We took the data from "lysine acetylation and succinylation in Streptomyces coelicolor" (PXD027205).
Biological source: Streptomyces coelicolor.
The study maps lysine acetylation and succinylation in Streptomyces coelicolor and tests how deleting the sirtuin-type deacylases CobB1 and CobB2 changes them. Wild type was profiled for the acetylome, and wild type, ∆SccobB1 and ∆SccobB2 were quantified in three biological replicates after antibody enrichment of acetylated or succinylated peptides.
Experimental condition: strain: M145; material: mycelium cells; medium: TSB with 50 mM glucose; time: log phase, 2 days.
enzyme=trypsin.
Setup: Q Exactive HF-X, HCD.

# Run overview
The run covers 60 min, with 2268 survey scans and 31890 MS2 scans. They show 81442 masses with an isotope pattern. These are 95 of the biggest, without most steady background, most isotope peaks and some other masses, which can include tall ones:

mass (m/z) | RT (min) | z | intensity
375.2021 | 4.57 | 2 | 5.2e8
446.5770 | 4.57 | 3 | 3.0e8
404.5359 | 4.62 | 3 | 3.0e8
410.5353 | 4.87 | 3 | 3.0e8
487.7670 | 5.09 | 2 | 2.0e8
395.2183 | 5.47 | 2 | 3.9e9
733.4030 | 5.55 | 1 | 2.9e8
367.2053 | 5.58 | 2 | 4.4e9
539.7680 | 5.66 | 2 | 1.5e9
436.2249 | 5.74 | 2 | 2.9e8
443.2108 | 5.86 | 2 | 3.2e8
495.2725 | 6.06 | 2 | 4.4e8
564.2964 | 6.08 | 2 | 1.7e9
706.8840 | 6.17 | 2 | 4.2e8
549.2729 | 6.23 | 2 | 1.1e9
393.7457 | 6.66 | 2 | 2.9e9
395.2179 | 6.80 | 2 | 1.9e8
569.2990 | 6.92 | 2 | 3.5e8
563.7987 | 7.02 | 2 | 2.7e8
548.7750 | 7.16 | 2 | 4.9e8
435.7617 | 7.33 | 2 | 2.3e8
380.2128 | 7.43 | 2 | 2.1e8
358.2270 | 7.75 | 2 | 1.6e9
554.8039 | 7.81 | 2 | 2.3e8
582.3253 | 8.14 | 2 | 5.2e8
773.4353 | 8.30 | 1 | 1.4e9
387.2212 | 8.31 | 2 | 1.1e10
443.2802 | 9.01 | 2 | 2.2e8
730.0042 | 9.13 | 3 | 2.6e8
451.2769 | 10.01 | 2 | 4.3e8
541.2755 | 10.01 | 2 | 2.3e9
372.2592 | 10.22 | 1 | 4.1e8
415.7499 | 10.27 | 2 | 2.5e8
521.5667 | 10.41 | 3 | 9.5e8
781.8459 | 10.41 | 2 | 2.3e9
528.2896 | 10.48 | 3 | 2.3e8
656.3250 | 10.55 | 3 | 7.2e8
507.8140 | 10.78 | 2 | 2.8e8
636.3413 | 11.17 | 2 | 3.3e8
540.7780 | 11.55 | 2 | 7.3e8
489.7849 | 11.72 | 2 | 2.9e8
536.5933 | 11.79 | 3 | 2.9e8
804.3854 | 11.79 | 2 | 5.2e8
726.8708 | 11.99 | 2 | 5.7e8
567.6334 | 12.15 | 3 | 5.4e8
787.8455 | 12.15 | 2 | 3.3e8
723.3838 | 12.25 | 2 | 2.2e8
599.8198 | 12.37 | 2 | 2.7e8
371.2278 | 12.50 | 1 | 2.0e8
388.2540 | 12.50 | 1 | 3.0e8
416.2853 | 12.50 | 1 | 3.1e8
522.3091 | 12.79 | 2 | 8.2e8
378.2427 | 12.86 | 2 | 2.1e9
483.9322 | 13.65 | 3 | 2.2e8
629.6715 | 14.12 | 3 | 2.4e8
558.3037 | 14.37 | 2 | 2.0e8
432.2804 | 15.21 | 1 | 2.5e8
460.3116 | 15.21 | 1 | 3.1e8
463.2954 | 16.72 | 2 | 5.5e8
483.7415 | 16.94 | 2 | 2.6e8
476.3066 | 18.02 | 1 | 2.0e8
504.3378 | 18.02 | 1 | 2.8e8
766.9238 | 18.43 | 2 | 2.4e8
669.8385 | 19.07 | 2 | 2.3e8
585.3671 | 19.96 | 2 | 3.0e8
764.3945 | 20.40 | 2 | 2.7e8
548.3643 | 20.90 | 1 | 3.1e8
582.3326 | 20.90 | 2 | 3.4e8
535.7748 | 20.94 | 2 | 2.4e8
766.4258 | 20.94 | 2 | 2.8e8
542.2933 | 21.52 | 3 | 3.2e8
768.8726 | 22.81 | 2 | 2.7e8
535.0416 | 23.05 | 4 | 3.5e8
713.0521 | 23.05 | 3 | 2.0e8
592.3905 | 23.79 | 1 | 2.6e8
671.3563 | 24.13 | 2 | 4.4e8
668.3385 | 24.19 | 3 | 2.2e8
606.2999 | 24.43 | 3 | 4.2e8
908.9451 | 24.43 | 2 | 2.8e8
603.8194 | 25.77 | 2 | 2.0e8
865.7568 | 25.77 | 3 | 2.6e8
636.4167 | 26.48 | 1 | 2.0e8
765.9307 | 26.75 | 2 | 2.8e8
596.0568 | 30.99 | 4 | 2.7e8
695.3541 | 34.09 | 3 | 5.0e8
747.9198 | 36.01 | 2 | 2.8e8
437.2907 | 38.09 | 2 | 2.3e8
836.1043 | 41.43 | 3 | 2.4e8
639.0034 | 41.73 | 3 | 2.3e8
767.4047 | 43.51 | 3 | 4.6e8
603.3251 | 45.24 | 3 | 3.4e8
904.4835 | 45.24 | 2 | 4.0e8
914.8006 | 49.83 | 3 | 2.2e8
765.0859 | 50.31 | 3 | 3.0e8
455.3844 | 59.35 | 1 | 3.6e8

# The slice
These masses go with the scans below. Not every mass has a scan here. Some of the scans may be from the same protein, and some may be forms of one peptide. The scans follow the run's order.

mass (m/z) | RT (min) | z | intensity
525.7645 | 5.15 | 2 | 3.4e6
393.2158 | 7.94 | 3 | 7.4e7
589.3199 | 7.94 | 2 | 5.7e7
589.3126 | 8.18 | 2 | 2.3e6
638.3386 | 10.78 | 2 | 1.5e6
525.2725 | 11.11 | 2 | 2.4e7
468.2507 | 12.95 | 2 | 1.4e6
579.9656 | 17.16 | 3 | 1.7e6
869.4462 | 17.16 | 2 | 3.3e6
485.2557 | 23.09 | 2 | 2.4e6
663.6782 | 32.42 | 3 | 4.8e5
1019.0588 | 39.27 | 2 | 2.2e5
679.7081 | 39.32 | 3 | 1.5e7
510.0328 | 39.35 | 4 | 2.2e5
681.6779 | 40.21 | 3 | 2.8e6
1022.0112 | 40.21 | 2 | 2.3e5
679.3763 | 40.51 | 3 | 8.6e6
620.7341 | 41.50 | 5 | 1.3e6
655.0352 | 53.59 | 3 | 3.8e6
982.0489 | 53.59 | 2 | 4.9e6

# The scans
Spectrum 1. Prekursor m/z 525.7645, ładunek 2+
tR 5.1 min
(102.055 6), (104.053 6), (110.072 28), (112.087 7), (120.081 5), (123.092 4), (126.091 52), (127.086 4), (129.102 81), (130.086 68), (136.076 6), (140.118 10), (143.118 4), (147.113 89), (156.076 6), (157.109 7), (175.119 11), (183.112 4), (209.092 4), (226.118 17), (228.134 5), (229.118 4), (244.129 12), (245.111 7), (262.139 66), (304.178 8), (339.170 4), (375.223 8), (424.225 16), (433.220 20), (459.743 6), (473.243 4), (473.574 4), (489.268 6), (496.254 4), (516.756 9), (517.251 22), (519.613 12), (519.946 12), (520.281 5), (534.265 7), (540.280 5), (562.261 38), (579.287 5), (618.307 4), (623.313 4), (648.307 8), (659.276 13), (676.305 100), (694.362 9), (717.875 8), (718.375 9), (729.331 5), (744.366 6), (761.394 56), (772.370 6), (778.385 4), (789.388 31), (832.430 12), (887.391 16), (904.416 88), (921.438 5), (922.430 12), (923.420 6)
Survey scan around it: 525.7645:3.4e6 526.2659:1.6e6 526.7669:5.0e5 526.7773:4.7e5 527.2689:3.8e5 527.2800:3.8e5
Fragment ions: 147.113 (y(1) +K), 262.139 (y(2) +D), 375.223 (y(3) +L), 489.268 (y(4) +N), 618.307 (y(5) +E), 304.178 (b(2) +RF), 433.220 (b(3) +E), 562.261 (b(4) +E), 676.305 (b(5) +N), 789.388 (b(6) +L), 904.416 (b(7) +D), 129.102 (y(1)-H2O), 130.086 (y(1)-NH3), 244.129 (y(2)-H2O), 245.111 (y(2)-NH3), 659.276 (b(5)-NH3), 887.391 (b(7)-NH3), 534.265 (a(4)), 648.307 (a(5)), 761.394 (a(6)), 516.756 (p-H2O²⁺), 517.251 (p-NH3²⁺), 228.134 (int. NL), 229.118 (int. LD), 102.055 (immonium E), 112.087 (immonium R-NH3), 120.081 (immonium F)
Proposed sequence: RFEENLDK
Estimated probability: 0.99
Other candidates: none
Source protein: Co-chaperone DjlA N-terminal domain-containing protein (SCO3767, Q9F2L4)

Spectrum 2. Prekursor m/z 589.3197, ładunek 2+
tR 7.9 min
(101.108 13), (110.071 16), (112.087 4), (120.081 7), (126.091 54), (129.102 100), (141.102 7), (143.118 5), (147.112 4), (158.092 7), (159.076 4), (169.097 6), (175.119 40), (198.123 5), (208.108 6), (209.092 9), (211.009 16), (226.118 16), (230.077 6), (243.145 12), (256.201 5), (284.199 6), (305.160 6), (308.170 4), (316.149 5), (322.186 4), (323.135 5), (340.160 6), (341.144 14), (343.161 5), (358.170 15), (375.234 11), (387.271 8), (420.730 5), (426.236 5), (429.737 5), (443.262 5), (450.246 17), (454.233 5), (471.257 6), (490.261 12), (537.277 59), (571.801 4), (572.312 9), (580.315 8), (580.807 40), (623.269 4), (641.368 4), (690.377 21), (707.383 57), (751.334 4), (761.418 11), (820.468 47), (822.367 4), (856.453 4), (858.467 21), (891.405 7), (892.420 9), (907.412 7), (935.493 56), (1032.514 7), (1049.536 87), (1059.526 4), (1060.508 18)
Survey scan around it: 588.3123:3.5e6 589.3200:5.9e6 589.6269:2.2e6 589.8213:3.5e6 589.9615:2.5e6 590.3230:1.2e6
Fragment ions: 175.119 (y(1) +R), 322.186 (y(2) +F), 450.246 (y(4) +GA), 537.277 (y(5) +S), 707.383 (y(6) +K(+42.01)), 820.468 (y(7) +L), 935.493 (y(8) +D), 1049.536 (y(9) +N), 243.145 (b(2) +KN), 358.170 (b(3) +D), 471.257 (b(4) +L), 856.453 (b(8)), 158.092 (y(1)-NH3), 305.160 (y(2)-NH3), 1032.514 (y(9)-NH3), 226.118 (b(2)-NH3), 340.160 (b(3)-H2O), 341.144 (b(3)-NH3), 454.233 (b(4)-NH3), 101.108 (a(1)), 443.262 (a(4)), 580.315 (p-H2O²⁺), 580.807 (p-NH3²⁺), 230.077 (int. ND), 256.201 (int. LK(+42.01)-CO), 284.199 (int. LK(+42.01)), 343.161 (int. NDL), 112.087 (immonium R-NH3), 120.081 (immonium F), 126.091 (immonium K(ac)-NH3), 143.118 (immonium K(ac))
Proposed sequence: KNDLK(+42.01)SGAFR
Estimated probability: 0.99
Other candidates: none
Source protein: Co-chaperone DjlA N-terminal domain-containing protein (SCO3767, Q9F2L4)

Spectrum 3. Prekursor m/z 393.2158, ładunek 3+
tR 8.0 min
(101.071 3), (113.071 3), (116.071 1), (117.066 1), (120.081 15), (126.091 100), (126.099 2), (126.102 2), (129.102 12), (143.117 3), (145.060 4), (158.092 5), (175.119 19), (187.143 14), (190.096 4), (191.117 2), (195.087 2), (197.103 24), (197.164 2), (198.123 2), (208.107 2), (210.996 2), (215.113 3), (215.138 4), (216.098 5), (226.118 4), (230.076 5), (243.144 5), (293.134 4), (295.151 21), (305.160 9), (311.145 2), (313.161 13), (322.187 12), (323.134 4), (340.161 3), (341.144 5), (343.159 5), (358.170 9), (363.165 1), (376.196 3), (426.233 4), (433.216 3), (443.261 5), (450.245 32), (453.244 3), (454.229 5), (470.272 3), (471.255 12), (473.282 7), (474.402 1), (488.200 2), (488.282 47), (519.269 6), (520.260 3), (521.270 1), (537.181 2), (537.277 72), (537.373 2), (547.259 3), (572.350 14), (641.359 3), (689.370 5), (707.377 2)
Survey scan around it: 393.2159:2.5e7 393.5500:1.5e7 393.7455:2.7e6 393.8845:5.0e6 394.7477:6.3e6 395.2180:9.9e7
Same neutral mass as scan 2, at another charge and at about the same time. Recurring here: scan 2's b(2), b(3), b(4), y(1), y(2), y(4), y(5) and y(6).
Fragment ions: 175.119 (y(1) +R), 322.187 (y(2) +F), 450.245 (y(4) +GA), 537.277 (y(5) +S), 707.377 (y(6) +K(+42.01)), 243.144 (b(2) +KN), 358.170 (b(3) +D), 471.255 (b(4) +L), 641.359 (b(5) +K(+42.01)), 158.092 (y(1)-NH3), 305.160 (y(2)-NH3), 376.196 (y(3)-NH3), 433.216 (y(4)-NH3), 519.269 (y(5)-H2O), 689.370 (y(6)-H2O), 226.118 (b(2)-NH3), 113.071 (b(2)-H2O²⁺), 340.161 (b(3)-H2O), 341.144 (b(3)-NH3), 453.244 (b(4)-H2O), 454.229 (b(4)-NH3), 443.261 (a(4)), 117.066 (int. SG-CO), 145.060 (int. SG), 216.098 (int. SGA), 230.076 (int. ND), 343.159 (int. NDL), 363.165 (int. SGAF), 120.081 (immonium F), 126.091 (immonium K(ac)-NH3), 143.117 (immonium K(ac))
Proposed sequence: KNDLK(+42.01)SGAFR
Estimated probability: 0.99
Other candidates: none
Source protein: Co-chaperone DjlA N-terminal domain-containing protein (SCO3767, Q9F2L4)

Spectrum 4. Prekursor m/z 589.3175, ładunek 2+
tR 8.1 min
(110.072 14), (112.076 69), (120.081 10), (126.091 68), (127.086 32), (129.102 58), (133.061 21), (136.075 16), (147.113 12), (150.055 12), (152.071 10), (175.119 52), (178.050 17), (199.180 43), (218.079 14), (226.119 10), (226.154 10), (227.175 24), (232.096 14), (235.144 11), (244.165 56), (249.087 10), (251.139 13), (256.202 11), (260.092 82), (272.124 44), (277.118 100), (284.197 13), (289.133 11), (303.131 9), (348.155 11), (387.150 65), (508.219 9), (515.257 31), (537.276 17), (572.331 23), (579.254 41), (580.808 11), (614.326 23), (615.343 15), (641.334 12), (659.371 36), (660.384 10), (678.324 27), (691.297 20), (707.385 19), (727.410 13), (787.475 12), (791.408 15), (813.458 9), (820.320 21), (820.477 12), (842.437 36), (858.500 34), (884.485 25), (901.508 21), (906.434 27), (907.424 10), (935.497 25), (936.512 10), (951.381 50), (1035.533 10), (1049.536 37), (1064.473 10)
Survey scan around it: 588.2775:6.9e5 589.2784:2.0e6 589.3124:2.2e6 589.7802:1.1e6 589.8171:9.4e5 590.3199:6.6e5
The same precursor as scan 2 and at about the same time. Shared peaks include scan 2's y(1), y(5), y(6), y(7), y(8) and y(9).
Fragment ions: 175.119 (y(1) +R), 537.276 (y(5)), 707.385 (y(6) +K(+42.01)), 820.477 (y(7) +L), 935.497 (y(8) +D), 1049.536 (y(9) +N), 226.119 (b(2)-NH3), 580.808 (p-NH3²⁺), 120.081 (immonium F), 126.091 (immonium K(ac)-NH3)
Proposed sequence: KNDLK(+42.01)SGAFR
Estimated probability: 0.90
Other candidates: none
Source protein: Co-chaperone DjlA N-terminal domain-containing protein (SCO3767, Q9F2L4)

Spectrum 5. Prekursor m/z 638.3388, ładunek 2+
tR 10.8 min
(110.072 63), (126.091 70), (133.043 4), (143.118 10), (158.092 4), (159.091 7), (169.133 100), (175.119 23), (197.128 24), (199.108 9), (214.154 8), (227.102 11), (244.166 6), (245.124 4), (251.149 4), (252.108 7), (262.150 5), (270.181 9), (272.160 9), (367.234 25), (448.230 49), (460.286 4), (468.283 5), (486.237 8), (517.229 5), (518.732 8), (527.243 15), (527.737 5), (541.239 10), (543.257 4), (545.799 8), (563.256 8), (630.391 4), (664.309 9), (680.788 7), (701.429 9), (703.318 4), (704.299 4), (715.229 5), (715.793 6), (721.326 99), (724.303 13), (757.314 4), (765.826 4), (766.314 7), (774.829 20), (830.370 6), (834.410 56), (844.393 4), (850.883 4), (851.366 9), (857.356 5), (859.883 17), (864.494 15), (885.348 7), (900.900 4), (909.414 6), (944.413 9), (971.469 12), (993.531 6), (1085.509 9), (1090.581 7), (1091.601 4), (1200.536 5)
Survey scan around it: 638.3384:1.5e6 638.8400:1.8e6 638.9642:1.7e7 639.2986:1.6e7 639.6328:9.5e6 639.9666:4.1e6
Fragment ions: 175.119 (y(1) +R), 460.286 (y(4) +SVV), 630.391 (y(5) +K(+42.01)), 701.429 (y(6) +A), 864.494 (y(7) +Y), 993.531 (y(8) +E), 1090.581 (y(9) +P), 545.799 (y(9)²⁺), 158.092 (a(2)), 126.091 (immonium K(ac)-NH3), 143.118 (immonium K(ac))
Proposed sequence: ANPEYAK(+42.01)SVVR
Estimated probability: 0.90
Other candidates: none
Source protein: (R)-citramalate synthase (cimA, O86511)

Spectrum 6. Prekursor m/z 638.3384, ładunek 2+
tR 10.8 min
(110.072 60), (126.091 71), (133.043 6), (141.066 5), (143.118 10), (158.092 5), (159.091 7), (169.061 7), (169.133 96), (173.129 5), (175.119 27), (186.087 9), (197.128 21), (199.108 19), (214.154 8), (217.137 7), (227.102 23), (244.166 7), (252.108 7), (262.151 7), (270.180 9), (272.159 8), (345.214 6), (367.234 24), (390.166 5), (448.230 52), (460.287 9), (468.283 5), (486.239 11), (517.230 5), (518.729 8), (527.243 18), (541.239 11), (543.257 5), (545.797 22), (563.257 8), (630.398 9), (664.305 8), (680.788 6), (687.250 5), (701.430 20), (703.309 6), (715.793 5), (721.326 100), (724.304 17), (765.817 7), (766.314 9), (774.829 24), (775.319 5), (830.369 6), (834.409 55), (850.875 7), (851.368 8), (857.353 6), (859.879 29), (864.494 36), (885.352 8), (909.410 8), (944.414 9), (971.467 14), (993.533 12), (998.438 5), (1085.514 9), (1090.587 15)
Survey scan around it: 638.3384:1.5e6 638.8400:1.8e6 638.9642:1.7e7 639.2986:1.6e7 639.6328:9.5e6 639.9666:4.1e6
Same precursor as scan 5 and at about the same time. The peaks in common include scan 5's y(1), y(4), y(5), y(6), y(7), y(8), y(9) and y(9)²⁺.
Fragment ions: 175.119 (y(1) +R), 460.287 (y(4) +SVV), 630.398 (y(5) +K(+42.01)), 701.430 (y(6) +A), 864.494 (y(7) +Y), 993.533 (y(8) +E), 1090.587 (y(9) +P), 545.797 (y(9)²⁺), 186.087 (b(2) +AN), 169.061 (b(2)-NH3), 158.092 (a(2)), 126.091 (immonium K(ac)-NH3), 143.118 (immonium K(ac))
Proposed sequence: ANPEYAK(+42.01)SVVR
Estimated probability: 0.99
Other candidates: none
Source protein: (R)-citramalate synthase (cimA, O86511)

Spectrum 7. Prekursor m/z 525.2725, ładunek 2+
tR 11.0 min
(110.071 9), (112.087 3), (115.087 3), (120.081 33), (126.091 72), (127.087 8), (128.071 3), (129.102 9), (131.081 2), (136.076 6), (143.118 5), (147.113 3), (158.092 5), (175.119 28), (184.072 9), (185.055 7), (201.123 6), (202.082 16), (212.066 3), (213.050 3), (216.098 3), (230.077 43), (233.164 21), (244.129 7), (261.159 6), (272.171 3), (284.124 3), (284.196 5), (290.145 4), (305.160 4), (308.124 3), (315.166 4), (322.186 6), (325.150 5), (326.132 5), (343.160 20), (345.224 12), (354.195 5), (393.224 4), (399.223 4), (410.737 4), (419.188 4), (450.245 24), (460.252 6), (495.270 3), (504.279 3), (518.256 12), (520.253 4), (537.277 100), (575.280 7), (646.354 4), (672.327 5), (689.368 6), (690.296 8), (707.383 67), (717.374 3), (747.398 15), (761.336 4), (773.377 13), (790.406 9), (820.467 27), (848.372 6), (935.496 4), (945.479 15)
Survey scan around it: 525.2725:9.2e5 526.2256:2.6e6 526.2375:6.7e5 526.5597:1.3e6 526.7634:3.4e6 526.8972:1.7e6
Compared with scan 4, the neutral mass is about 128.09 Da lighter. Recurring here: scan 4's y(1), y(5), y(6), y(7) and y(8).
Fragment ions: 175.119 (y(1) +R), 322.186 (y(2) +F), 393.224 (y(3) +A), 450.245 (y(4) +G), 537.277 (y(5) +S), 707.383 (y(6) +K(+42.01)), 354.195 (y(6)²⁺), 820.467 (y(7) +L), 410.737 (y(7)²⁺), 935.496 (y(8) +D), 230.077 (b(2) +ND), 343.160 (b(3) +L), 158.092 (y(1)-NH3), 305.160 (y(2)-NH3), 520.253 (y(5)-NH3), 689.368 (y(6)-H2O), 212.066 (b(2)-H2O), 213.050 (b(2)-NH3), 325.150 (b(3)-H2O), 326.132 (b(3)-NH3), 202.082 (a(2)), 315.166 (a(3)), 216.098 (int. SGA), 284.196 (int. LK(+42.01)), 399.223 (int. DLK(+42.01)), 112.087 (immonium R-NH3), 120.081 (immonium F), 126.091 (immonium K(ac)-NH3), 143.118 (immonium K(ac))
Proposed sequence: NDLK(+42.01)SGAFR
Estimated probability: 0.99
Other candidates: none
Source protein: Co-chaperone DjlA N-terminal domain-containing protein (SCO3767, Q9F2L4)

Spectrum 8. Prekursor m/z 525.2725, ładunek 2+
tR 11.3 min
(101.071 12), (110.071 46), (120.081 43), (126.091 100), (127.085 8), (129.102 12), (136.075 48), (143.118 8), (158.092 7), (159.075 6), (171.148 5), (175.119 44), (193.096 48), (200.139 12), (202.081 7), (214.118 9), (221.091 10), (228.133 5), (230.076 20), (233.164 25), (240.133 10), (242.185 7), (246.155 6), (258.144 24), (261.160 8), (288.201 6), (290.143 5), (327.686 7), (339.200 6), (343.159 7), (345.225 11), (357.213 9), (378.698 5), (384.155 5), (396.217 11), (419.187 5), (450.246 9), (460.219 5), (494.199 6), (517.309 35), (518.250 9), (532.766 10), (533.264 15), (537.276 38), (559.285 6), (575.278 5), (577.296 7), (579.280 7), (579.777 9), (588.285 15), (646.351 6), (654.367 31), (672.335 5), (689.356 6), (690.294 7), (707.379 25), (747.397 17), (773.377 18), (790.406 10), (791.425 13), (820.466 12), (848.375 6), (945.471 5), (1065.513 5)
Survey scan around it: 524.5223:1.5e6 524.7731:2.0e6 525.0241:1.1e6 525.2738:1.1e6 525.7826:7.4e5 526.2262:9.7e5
Same precursor as scan 7 and at about the same time. Shared peaks include scan 7's b(2), b(3), y(1), y(4), y(5), y(6) and y(7).
Fragment ions: 175.119 (y(1) +R), 450.246 (y(4) +GAF), 537.276 (y(5) +S), 707.379 (y(6) +K(+42.01)), 820.466 (y(7) +L), 230.076 (b(2) +ND), 343.159 (b(3) +L), 158.092 (y(1)-NH3), 202.081 (a(2)), 120.081 (immonium F), 126.091 (immonium K(ac)-NH3), 143.118 (immonium K(ac))
Proposed sequence: NDLK(+42.01)SGAFR
Estimated probability: 0.99
Other candidates: none
Source protein: Co-chaperone DjlA N-terminal domain-containing protein (SCO3767, Q9F2L4)

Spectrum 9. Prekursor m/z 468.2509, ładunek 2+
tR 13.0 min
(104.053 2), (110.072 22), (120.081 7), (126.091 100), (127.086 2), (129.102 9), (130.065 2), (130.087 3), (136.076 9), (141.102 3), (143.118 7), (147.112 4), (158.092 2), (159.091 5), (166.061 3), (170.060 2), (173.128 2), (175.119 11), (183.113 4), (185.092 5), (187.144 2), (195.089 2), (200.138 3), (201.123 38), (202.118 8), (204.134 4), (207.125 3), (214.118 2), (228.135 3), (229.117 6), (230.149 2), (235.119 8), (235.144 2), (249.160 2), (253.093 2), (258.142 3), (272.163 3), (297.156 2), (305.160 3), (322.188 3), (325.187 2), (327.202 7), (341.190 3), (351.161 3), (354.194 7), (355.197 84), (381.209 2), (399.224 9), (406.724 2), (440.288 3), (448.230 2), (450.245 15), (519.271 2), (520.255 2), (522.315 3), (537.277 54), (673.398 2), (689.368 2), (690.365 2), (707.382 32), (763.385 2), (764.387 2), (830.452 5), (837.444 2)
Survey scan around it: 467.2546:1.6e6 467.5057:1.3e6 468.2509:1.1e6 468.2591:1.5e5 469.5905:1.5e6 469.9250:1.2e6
Compared with scan 7, the neutral mass is about 114.04 Da lighter. Shared peaks include scan 7's y(1), y(2), y(4), y(5), y(6) and y(6)²⁺. Shifted by that mass: that scan's b(3) to 229.117 (b(2) here).
Fragment ions: 175.119 (y(1) +R), 322.188 (y(2) +F), 450.245 (y(4) +GA), 537.277 (y(5) +S), 707.382 (y(6) +K(+42.01)), 354.194 (y(6)²⁺), 229.117 (b(2) +DL), 399.224 (b(3) +K(+42.01)), 158.092 (y(1)-NH3), 305.160 (y(2)-NH3), 519.271 (y(5)-H2O), 520.255 (y(5)-NH3), 689.368 (y(6)-H2O), 381.209 (b(3)-H2O), 235.119 (b(4)-NH3²⁺), 201.123 (a(2)), 120.081 (immonium F), 126.091 (immonium K(ac)-NH3), 143.118 (immonium K(ac))
Proposed sequence: DLK(+42.01)SGAFR
Estimated probability: 0.99
Other candidates: none
Source protein: Co-chaperone DjlA N-terminal domain-containing protein (SCO3767, Q9F2L4)

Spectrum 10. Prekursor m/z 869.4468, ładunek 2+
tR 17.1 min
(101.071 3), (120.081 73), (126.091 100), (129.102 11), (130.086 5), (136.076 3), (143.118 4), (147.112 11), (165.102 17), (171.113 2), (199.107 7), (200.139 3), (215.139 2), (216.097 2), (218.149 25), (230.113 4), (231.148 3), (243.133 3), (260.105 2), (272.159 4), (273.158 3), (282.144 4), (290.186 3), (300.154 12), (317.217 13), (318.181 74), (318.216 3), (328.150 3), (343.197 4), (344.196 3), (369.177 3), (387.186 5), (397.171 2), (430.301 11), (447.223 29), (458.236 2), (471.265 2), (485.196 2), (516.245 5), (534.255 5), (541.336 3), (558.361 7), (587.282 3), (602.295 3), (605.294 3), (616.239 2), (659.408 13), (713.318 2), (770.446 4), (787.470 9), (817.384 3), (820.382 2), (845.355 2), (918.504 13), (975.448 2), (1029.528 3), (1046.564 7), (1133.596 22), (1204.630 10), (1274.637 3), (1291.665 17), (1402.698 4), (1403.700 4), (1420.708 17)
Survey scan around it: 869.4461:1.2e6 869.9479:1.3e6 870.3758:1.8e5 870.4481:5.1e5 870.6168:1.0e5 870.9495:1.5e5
Fragment ions: 147.112 (y(1) +K), 218.149 (y(2) +A), 317.217 (y(3) +V), 430.301 (y(4) +L), 558.361 (y(5) +Q), 659.408 (y(6) +T), 787.470 (y(7) +Q), 918.504 (y(8) +M), 1046.564 (y(9) +Q), 1133.596 (y(10) +S), 1204.630 (y(11) +A), 1291.665 (y(12) +S), 1420.708 (y(13) +E), 318.181 (b(2) +FK(+42.01)), 447.223 (b(3) +E), 534.255 (b(4) +S), 605.294 (b(5) +A), 820.382 (b(7) +SQ), 129.102 (y(1)-H2O), 130.086 (y(1)-NH3), 200.139 (y(2)-H2O), 541.336 (y(5)-NH3), 770.446 (y(7)-NH3), 1029.528 (y(9)-NH3), 1274.637 (y(12)-NH3), 1402.698 (y(13)-H2O), 516.245 (b(4)-H2O), 587.282 (b(5)-H2O), 290.186 (a(2)), 171.113 (int. VA), 216.097 (int. SQ), 230.113 (int. QT), 260.105 (int. QM), 272.159 (int. K(+42.01)E-CO), 282.144 (int. K(+42.01)E-H2O), 300.154 (int. K(+42.01)E), 343.197 (int. TQL), 369.177 (int. K(+42.01)ES-H2O), 387.186 (int. K(+42.01)ES), 101.071 (immonium Q), 120.081 (immonium F), 126.091 (immonium K(ac)-NH3), 143.118 (immonium K(ac)), 1403.700 (y(13)-H2O 13C)
Proposed sequence: FK(+42.01)ESASQMQTQLVAK
Estimated probability: 0.99
Other candidates: none
Source protein: Co-chaperone DjlA N-terminal domain-containing protein (SCO3767, Q9F2L4)

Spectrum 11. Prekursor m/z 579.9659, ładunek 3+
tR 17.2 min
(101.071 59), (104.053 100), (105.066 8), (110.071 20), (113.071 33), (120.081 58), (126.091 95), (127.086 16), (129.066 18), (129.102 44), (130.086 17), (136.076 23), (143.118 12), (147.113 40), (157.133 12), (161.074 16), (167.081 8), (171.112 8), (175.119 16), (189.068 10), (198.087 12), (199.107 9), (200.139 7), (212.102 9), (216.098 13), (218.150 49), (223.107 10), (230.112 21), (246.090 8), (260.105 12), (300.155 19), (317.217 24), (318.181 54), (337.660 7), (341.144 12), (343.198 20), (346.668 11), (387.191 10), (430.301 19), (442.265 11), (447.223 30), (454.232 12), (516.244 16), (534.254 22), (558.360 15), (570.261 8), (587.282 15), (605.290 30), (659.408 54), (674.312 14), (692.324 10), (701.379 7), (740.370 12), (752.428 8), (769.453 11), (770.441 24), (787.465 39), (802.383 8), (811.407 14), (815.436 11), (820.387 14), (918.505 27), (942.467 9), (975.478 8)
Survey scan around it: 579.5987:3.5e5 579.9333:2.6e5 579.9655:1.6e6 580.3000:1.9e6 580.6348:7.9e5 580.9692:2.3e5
Same neutral mass as scan 10, at another charge and at about the same time. The peaks in common include that scan's y(1), y(2), y(3), y(4), y(5), y(6), y(7) and y(8).
Fragment ions: 147.113 (y(1) +K), 218.150 (y(2) +A), 317.217 (y(3) +V), 430.301 (y(4) +L), 558.360 (y(5) +Q), 659.408 (y(6) +T), 787.465 (y(7) +Q), 918.505 (y(8) +M), 318.181 (b(2) +FK(+42.01)), 447.223 (b(3) +E), 534.254 (b(4) +S), 605.290 (b(5) +A), 692.324 (b(6) +S), 346.668 (b(6)²⁺), 820.387 (b(7) +Q), 129.102 (y(1)-H2O), 130.086 (y(1)-NH3), 200.139 (y(2)-H2O), 769.453 (y(7)-H2O), 770.441 (y(7)-NH3), 516.244 (b(4)-H2O), 587.282 (b(5)-H2O), 674.312 (b(6)-H2O), 337.660 (b(6)-H2O²⁺), 171.112 (int. VA), 198.087 (int. SQ-H2O), 212.102 (int. QT-H2O), 216.098 (int. SQ), 230.112 (int. QT), 260.105 (int. QM), 300.155 (int. K(+42.01)E), 343.198 (int. TQL), 442.265 (int. TQLV), 101.071 (immonium Q), 104.053 (immonium M), 120.081 (immonium F), 126.091 (immonium K(ac)-NH3), 143.118 (immonium K(ac))
Proposed sequence: FK(+42.01)ESASQMQTQLVAK
Estimated probability: 0.95
Other candidates: none
Source protein: Co-chaperone DjlA N-terminal domain-containing protein (SCO3767, Q9F2L4)

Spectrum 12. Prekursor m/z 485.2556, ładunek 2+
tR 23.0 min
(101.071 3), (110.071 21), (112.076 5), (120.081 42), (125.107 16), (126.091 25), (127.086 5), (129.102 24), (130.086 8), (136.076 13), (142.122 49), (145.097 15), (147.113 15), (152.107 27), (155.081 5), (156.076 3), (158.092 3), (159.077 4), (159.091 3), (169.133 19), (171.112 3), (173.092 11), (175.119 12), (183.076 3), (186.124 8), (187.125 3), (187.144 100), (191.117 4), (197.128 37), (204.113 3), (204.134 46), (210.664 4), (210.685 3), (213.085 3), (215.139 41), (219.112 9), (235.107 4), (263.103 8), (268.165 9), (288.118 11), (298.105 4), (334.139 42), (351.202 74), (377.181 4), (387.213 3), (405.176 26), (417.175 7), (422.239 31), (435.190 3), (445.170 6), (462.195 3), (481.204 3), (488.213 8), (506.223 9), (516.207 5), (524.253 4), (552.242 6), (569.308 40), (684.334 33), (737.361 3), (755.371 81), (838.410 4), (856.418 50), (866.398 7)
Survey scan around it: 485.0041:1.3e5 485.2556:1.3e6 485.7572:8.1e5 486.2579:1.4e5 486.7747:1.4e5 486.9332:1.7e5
Fragment ions: 147.113 (y(1) +K), 204.134 (y(2) +G), 351.202 (y(3) +F), 422.239 (y(4) +A), 569.308 (y(5) +F), 684.334 (y(6) +D), 755.371 (y(7) +A), 856.418 (y(8) +T), 215.139 (b(2) +LT), 129.102 (y(1)-H2O), 130.086 (y(1)-NH3), 186.124 (y(2)-H2O), 737.361 (y(7)-H2O), 838.410 (y(8)-H2O), 197.128 (b(2)-H2O), 268.165 (b(3)-H2O), 187.144 (a(2)), 145.097 (int. TA-CO), 155.081 (int. TA-H2O), 173.092 (int. TA), 191.117 (int. FA-CO), 219.112 (int. FA), 235.107 (int. DF-CO), 263.103 (int. DF), 288.118 (int. TAD), 334.139 (int. ADF), 405.176 (int. ADFA), 435.190 (int. TADF), 481.204 (int. DFAF), 120.081 (immonium F)
Proposed sequence: LTADFAFGK
Estimated probability: 0.99
Other candidates: none
Source protein: Co-chaperone DjlA N-terminal domain-containing protein (SCO3767, Q9F2L4)

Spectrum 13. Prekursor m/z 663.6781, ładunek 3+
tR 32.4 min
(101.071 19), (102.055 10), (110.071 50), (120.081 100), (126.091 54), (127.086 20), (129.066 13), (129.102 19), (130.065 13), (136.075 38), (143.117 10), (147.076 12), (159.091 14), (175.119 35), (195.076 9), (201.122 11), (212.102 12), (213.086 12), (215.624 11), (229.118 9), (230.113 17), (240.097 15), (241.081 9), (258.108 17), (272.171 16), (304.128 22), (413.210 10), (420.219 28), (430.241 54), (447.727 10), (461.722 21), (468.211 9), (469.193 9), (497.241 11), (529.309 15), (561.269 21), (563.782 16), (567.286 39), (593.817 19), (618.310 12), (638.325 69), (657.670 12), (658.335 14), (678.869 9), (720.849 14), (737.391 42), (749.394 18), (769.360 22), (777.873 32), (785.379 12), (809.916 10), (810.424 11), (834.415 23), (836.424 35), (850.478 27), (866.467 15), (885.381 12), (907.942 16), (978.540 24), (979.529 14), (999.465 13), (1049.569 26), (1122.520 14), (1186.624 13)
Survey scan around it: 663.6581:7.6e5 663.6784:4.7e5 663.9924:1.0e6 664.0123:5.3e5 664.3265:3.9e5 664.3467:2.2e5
Fragment ions: 175.119 (y(1) +R), 420.219 (y(4) +GST), 567.286 (y(5) +F), 638.325 (y(6) +A), 737.391 (y(7) +V), 850.478 (y(8) +L), 978.540 (y(9) +Q), 1049.569 (y(10) +A), 1186.624 (y(11) +H), 593.817 (y(11)²⁺), 678.869 (y(12)²⁺ +K(+42.01)), 809.916 (y(14)²⁺ +DF), 866.467 (y(15)²⁺ +I), 258.108 (b(2) +QE), 240.097 (b(2)-H2O), 241.081 (b(2)-NH3), 468.211 (b(4)-H2O), 469.193 (b(4)-NH3), 785.379 (b(6)-H2O), 461.722 (b(7)-H2O²⁺), 497.241 (b(8)-H2O²⁺), 1122.520 (b(9)-NH3), 561.269 (b(9)-H2O²⁺), 618.310 (b(10)-NH3²⁺), 101.071 (a(1)), 230.113 (a(2)), 657.670 (p-H2O³⁺), 201.122 (int. ID-CO), 229.118 (int. ID), 102.055 (immonium E), 110.071 (immonium H), 120.081 (immonium F), 126.091 (immonium K(ac)-NH3), 143.117 (immonium K(ac)), 810.424 (y(14)²⁺ 13C)
Proposed sequence: QEIDFK(+42.01)HAQLVAFGSTR
Estimated probability: 0.99
Other candidates: none
Source protein: (R)-citramalate synthase (cimA, O86511)

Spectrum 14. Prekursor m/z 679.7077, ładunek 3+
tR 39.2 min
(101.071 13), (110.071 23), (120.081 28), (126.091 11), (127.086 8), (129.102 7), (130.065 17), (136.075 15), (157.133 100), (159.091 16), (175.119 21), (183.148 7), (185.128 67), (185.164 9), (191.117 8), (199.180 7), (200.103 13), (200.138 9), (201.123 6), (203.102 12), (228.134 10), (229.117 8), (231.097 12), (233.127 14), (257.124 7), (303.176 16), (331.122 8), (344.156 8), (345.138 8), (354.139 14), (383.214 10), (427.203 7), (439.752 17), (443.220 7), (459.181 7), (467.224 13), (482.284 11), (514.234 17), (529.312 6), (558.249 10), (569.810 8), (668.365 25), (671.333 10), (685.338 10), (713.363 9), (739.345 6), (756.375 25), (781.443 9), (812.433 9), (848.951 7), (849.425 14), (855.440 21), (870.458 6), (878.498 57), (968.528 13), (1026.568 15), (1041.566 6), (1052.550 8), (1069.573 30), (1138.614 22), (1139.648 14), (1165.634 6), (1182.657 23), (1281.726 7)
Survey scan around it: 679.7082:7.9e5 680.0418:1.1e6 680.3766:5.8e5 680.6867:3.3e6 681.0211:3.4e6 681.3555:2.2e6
Fragment ions: 175.119 (y(1) +R), 427.203 (y(3) +HD), 514.234 (y(4) +S), 685.338 (y(5) +K(+43.01)), 870.458 (y(16)²⁺), 185.128 (b(2) +AL), 756.375 (b(8)), 855.440 (b(9) +V), 968.528 (b(10) +I), 1069.573 (b(11) +T), 1182.657 (b(12) +L), 1281.726 (b(13) +V), 739.345 (y(6)-NH3), 1052.550 (b(11)-NH3), 1165.634 (b(12)-NH3), 157.133 (a(2)), 200.103 (int. AQ), 200.138 (int. QV-CO), 201.123 (int. LD-CO), 228.134 (int. QV), 229.117 (int. LD), 257.124 (int. GAQ), 331.122 (int. DSGA), 344.156 (int. SGAQ), 101.071 (immonium Q), 110.071 (immonium H)
Proposed sequence: ALLDSGAQVITLVAK(+43.01)SHDR
Estimated probability: 0.90
Other candidates: none
Source protein: (R)-citramalate synthase (cimA, O86511)

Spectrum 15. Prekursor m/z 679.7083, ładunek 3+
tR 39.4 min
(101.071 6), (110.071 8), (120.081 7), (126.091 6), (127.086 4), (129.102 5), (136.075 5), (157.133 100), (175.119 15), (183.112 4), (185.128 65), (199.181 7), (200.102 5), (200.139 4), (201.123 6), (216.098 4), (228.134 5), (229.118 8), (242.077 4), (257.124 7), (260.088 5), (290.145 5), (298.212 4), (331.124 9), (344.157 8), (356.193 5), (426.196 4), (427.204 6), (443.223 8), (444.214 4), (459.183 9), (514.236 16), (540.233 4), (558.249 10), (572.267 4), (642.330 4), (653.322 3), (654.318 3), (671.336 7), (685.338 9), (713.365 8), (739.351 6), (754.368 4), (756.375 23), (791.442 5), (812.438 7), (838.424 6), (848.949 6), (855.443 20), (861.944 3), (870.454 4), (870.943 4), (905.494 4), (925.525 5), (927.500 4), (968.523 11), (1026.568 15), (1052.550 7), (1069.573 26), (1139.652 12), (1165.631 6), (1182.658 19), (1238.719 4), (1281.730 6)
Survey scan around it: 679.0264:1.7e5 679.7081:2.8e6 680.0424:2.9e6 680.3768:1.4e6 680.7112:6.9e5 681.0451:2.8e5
Same neutral mass and time as scan 14, whose b(10), b(11), b(12), b(13), y(3), y(4), y(5) and y(16)²⁺ are here too. So this is probably the same peptide, though this scan can't settle it alone.
Fragment ions: -
Proposed sequence: no peptide assigned

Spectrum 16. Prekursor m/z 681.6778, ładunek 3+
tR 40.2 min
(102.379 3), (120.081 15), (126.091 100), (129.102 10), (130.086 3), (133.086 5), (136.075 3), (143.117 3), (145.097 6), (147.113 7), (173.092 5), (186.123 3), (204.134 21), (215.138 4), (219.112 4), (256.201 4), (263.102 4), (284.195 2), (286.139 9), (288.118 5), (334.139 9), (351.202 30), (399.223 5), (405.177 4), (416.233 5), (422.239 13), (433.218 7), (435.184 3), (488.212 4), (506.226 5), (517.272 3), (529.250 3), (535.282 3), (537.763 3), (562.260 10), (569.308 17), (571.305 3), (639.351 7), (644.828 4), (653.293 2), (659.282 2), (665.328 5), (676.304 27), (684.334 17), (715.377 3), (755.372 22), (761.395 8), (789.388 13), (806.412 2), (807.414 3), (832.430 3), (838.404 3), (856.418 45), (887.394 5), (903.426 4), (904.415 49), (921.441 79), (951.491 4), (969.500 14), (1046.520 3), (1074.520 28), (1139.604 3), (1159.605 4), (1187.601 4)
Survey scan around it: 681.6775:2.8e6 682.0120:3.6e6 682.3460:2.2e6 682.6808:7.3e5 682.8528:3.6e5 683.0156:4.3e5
Against scan 1, the neutral mass is about 992.50 Da heavier. The peaks in common include scan 1's b(3), b(4), b(5), b(6), b(7) and y(1).
Fragment ions: 147.113 (y(1) +K), 204.134 (y(2) +G), 351.202 (y(3) +F), 422.239 (y(4) +A), 569.308 (y(5) +F), 684.334 (y(6) +D), 755.372 (y(7) +A), 856.418 (y(8) +T), 969.500 (y(9) +L), 1139.604 (y(10) +K(+42.01)), 433.218 (b(3) +RFE), 562.260 (b(4) +E), 676.304 (b(5) +N), 789.388 (b(6) +L), 904.415 (b(7) +D), 1074.520 (b(8) +K(+42.01)), 537.763 (b(8)²⁺), 1187.601 (b(9) +L), 644.828 (b(10)²⁺ +T), 129.102 (y(1)-H2O), 130.086 (y(1)-NH3), 186.123 (y(2)-H2O), 838.404 (y(8)-H2O), 951.491 (y(9)-H2O), 659.282 (b(5)-NH3), 887.394 (b(7)-NH3), 529.250 (b(8)-NH3²⁺), 761.395 (a(6)), 1046.520 (a(8)), 1159.605 (a(9)), 145.097 (int. TA-CO), 173.092 (int. TA), 215.138 (int. LT), 219.112 (int. FA), 256.201 (int. K(+42.01)L-CO), 263.102 (int. DF), 284.195 (int. K(+42.01)L), 286.139 (int. DK(+42.01)), 288.118 (int. TAD), 334.139 (int. ADF), 399.223 (int. LDK(+42.01)), 405.177 (int. ADFA), 435.184 (int. TADF), 120.081 (immonium F), 126.091 (immonium K(ac)-NH3), 143.117 (immonium K(ac))
Proposed sequence: RFEENLDK(+42.01)LTADFAFGK
Estimated probability: 0.99
Other candidates: none
Source protein: Co-chaperone DjlA N-terminal domain-containing protein (SCO3767, Q9F2L4)

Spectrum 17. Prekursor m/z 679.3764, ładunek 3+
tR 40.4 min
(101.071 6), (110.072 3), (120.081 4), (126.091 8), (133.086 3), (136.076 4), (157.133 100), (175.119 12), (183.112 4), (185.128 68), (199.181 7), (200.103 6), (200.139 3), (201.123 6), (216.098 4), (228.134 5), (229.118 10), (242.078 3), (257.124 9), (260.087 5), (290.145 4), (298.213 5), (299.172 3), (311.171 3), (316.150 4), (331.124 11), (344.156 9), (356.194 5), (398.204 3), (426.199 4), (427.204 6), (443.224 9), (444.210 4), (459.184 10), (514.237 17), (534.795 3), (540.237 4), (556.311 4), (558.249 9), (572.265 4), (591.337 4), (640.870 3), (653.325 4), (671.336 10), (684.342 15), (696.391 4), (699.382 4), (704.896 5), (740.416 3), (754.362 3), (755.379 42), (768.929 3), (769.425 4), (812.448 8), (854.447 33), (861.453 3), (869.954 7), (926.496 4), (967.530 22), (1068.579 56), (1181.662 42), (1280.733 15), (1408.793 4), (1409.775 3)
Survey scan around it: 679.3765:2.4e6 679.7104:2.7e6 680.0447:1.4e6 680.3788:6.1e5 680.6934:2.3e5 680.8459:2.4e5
Relative to scan 14, the neutral mass is about 0.99 Da lighter. Shared peaks include that scan's b(2), y(1), y(3) and y(4). Moved by the same mass, divided by the ion's charge: that scan's y(5) to 684.342, y(16)²⁺ to 869.954.
Fragment ions: 175.119 (y(1) +R), 290.145 (y(2) +D), 427.204 (y(3) +H), 514.237 (y(4) +S), 684.342 (y(5) +K(+42.01)), 755.379 (y(6) +A), 854.447 (y(7) +V), 967.530 (y(8) +L), 1068.579 (y(9) +T), 534.795 (y(9)²⁺), 1181.662 (y(10) +I), 591.337 (y(10)²⁺), 1280.733 (y(11) +V), 640.870 (y(11)²⁺), 1408.793 (y(12) +Q), 704.896 (y(12)²⁺), 740.416 (y(13)²⁺ +A), 768.929 (y(14)²⁺ +G), 812.448 (y(15)²⁺ +S), 869.954 (y(16)²⁺ +D), 926.496 (y(17)²⁺ +L), 185.128 (b(2) +AL), 298.213 (b(3) +L), 696.391 (y(12)-NH3²⁺), 157.133 (a(2)), 200.103 (int. AQ), 200.139 (int. QV-CO), 201.123 (int. LD-CO), 216.098 (int. SGA), 228.134 (int. QV), 229.118 (int. LD), 242.078 (int. DSG-H2O), 257.124 (int. GAQ), 260.087 (int. DSG), 299.172 (int. AQV), 316.150 (int. LDS), 331.124 (int. DSGA), 344.156 (int. SGAQ), 356.194 (int. GAQV), 101.071 (immonium Q), 110.072 (immonium H), 126.091 (immonium K(ac)-NH3), 769.425 (y(14)²⁺ 13C)
Proposed sequence: ALLDSGAQVITLVAK(+42.01)SHDR
Estimated probability: 0.99
Other candidates: none
Source protein: (R)-citramalate synthase (cimA, O86511)

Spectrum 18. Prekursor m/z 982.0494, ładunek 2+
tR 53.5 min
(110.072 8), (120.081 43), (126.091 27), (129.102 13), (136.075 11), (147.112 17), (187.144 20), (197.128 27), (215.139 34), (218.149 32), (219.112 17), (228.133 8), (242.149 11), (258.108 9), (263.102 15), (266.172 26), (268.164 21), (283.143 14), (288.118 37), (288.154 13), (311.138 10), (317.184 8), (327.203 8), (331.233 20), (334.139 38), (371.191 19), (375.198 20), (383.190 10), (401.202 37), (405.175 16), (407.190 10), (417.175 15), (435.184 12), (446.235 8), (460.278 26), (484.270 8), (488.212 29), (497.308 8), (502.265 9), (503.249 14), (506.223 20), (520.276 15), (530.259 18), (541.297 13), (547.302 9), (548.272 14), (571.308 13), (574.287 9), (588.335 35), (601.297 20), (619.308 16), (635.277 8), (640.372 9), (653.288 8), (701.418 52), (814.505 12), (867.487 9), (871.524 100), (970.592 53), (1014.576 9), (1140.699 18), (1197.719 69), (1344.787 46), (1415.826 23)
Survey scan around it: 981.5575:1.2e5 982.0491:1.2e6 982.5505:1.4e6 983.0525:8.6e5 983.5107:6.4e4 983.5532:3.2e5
Relative to scan 12, the neutral mass is about 993.59 Da heavier. Shared peaks include that scan's b(2) and y(1). Shifted by that mass: scan 12's y(2) to 1197.719 (y(11) here), y(3) to 1344.787 (y(12) here), y(4) to 1415.826 (y(13) here).
Fragment ions: 147.112 (y(1) +K), 218.149 (y(2) +A), 331.233 (y(3) +I), 460.278 (y(4) +E), 588.335 (y(5) +Q), 701.418 (y(6) +L), 814.505 (y(7) +I), 871.524 (y(8) +G), 970.592 (y(9) +V), 1140.699 (y(10) +K(+42.01)), 1197.719 (y(11) +G), 1344.787 (y(12) +F), 1415.826 (y(13) +A), 215.139 (b(2) +LT), 401.202 (b(4) +AD), 548.272 (b(5) +F), 619.308 (b(6) +A), 129.102 (y(1)-H2O), 571.308 (y(5)-NH3), 197.128 (b(2)-H2O), 268.164 (b(3)-H2O), 383.190 (b(4)-H2O), 530.259 (b(5)-H2O), 601.297 (b(6)-H2O), 187.144 (a(2)), 520.276 (a(5)), 219.112 (int. FA), 228.133 (int. GK(+42.01)), 242.149 (int. LQ), 258.108 (int. QE), 263.102 (int. DF), 288.118 (int. TAD), 327.203 (int. GK(+42.01)V), 334.139 (int. ADF), 371.191 (int. LQE), 405.175 (int. ADFA), 435.184 (int. TADF), 120.081 (immonium F), 126.091 (immonium K(ac)-NH3)
Proposed sequence: LTADFAFGK(+42.01)VGILQEIAK
Estimated probability: 0.99
Other candidates: none
Source protein: Co-chaperone DjlA N-terminal domain-containing protein (SCO3767, Q9F2L4)

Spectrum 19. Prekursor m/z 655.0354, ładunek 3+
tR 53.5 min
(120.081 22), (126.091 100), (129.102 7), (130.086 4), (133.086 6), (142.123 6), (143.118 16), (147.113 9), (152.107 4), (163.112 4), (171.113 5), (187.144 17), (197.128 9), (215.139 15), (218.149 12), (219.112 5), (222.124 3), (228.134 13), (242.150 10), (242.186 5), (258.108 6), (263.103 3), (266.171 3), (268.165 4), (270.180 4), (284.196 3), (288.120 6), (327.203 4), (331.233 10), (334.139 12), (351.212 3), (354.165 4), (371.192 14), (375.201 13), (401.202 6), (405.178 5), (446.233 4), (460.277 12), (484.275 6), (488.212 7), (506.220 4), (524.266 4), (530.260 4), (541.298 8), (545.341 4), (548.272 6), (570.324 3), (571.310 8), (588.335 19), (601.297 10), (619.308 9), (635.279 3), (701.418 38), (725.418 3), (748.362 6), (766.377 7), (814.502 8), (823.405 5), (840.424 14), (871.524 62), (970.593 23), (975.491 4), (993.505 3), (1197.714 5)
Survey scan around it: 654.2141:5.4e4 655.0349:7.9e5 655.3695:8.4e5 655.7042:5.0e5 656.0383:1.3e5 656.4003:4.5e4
Same neutral mass as scan 18, in a different charge state and at about the same time. Recurring here: that scan's y(3), y(4), y(5), y(6), y(7), y(8), y(9) and y(11).
Fragment ions: 147.113 (y(1) +K), 218.149 (y(2) +A), 331.233 (y(3) +I), 460.277 (y(4) +E), 588.335 (y(5) +Q), 701.418 (y(6) +L), 351.212 (y(6)²⁺), 814.502 (y(7) +I), 871.524 (y(8) +G), 970.593 (y(9) +V), 1197.714 (y(11) +GK(+42.01)), 215.139 (b(2) +LT), 401.202 (b(4) +AD), 548.272 (b(5) +F), 619.308 (b(6) +A), 766.377 (b(7) +F), 823.405 (b(8) +G), 993.505 (b(9) +K(+42.01)), 129.102 (y(1)-H2O), 130.086 (y(1)-NH3), 570.324 (y(5)-H2O), 571.310 (y(5)-NH3), 197.128 (b(2)-H2O), 268.165 (b(3)-H2O), 530.260 (b(5)-H2O), 601.297 (b(6)-H2O), 748.362 (b(7)-H2O), 975.491 (b(9)-H2O), 187.144 (a(2)), 171.113 (int. GI), 219.112 (int. FA), 228.134 (int. GK(+42.01)), 242.150 (int. LQ), 242.186 (int. K(+42.01)V-CO), 258.108 (int. QE), 263.103 (int. DF), 270.180 (int. K(+42.01)V), 284.196 (int. GIL), 288.120 (int. TAD), 327.203 (int. GK(+42.01)V), 334.139 (int. ADF), 371.192 (int. LQE), 375.201 (int. FGK(+42.01)), 405.178 (int. ADFA), 484.275 (int. ILQE), 120.081 (immonium F), 126.091 (immonium K(ac)-NH3), 143.118 (immonium K(ac))
Proposed sequence: LTADFAFGK(+42.01)VGILQEIAK
Estimated probability: 0.99
Other candidates: none
Source protein: Co-chaperone DjlA N-terminal domain-containing protein (SCO3767, Q9F2L4)

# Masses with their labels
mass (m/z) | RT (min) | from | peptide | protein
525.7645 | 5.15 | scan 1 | RFEENLDK | Co-chaperone DjlA N-terminal domain-containing protein (Q9F2L4)
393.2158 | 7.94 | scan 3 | KNDLK(+42.01)SGAFR | Co-chaperone DjlA N-terminal domain-containing protein (Q9F2L4)
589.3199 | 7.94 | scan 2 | KNDLK(+42.01)SGAFR | Co-chaperone DjlA N-terminal domain-containing protein (Q9F2L4)
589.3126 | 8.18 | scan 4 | KNDLK(+42.01)SGAFR | Co-chaperone DjlA N-terminal domain-containing protein (Q9F2L4)
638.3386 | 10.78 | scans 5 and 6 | ANPEYAK(+42.01)SVVR | cimA
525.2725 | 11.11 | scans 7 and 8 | NDLK(+42.01)SGAFR | Co-chaperone DjlA N-terminal domain-containing protein (Q9F2L4)
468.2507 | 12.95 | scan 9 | DLK(+42.01)SGAFR | Co-chaperone DjlA N-terminal domain-containing protein (Q9F2L4)
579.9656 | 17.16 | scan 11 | FK(+42.01)ESASQMQTQLVAK | Co-chaperone DjlA N-terminal domain-containing protein (Q9F2L4)
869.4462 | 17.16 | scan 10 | FK(+42.01)ESASQMQTQLVAK | Co-chaperone DjlA N-terminal domain-containing protein (Q9F2L4)
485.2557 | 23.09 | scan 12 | LTADFAFGK | Co-chaperone DjlA N-terminal domain-containing protein (Q9F2L4)
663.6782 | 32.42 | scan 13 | QEIDFK(+42.01)HAQLVAFGSTR | cimA
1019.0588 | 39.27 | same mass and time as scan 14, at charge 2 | ALLDSGAQVITLVAK(+43.01)SHDR | cimA
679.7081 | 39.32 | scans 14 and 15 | ALLDSGAQVITLVAK(+43.01)SHDR | cimA
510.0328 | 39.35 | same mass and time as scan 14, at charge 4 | ALLDSGAQVITLVAK(+43.01)SHDR | cimA
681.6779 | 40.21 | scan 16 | RFEENLDK(+42.01)LTADFAFGK | Co-chaperone DjlA N-terminal domain-containing protein (Q9F2L4)
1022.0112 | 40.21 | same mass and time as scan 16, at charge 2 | RFEENLDK(+42.01)LTADFAFGK | Co-chaperone DjlA N-terminal domain-containing protein (Q9F2L4)
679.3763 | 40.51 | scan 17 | ALLDSGAQVITLVAK(+42.01)SHDR | cimA
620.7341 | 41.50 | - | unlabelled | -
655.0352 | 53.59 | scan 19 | LTADFAFGK(+42.01)VGILQEIAK | Co-chaperone DjlA N-terminal domain-containing protein (Q9F2L4)
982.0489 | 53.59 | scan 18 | LTADFAFGK(+42.01)VGILQEIAK | Co-chaperone DjlA N-terminal domain-containing protein (Q9F2L4)

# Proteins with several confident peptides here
- Scans 1, 2, 3, 4, 7, 8, 9, 10, 11, 12, 16, 18 and 19: 8 peptides of Co-chaperone DjlA N-terminal domain-containing protein (SCO3767, Q9F2L4). These scans cover residues 7-31 and 77-102 of its 151 residues.
- Scans 5, 6, 13, 14 and 17: 3 peptides of (R)-citramalate synthase (cimA, O86511). These scans cover residues 69-85, 99-117 and 161-171 of its 534 residues.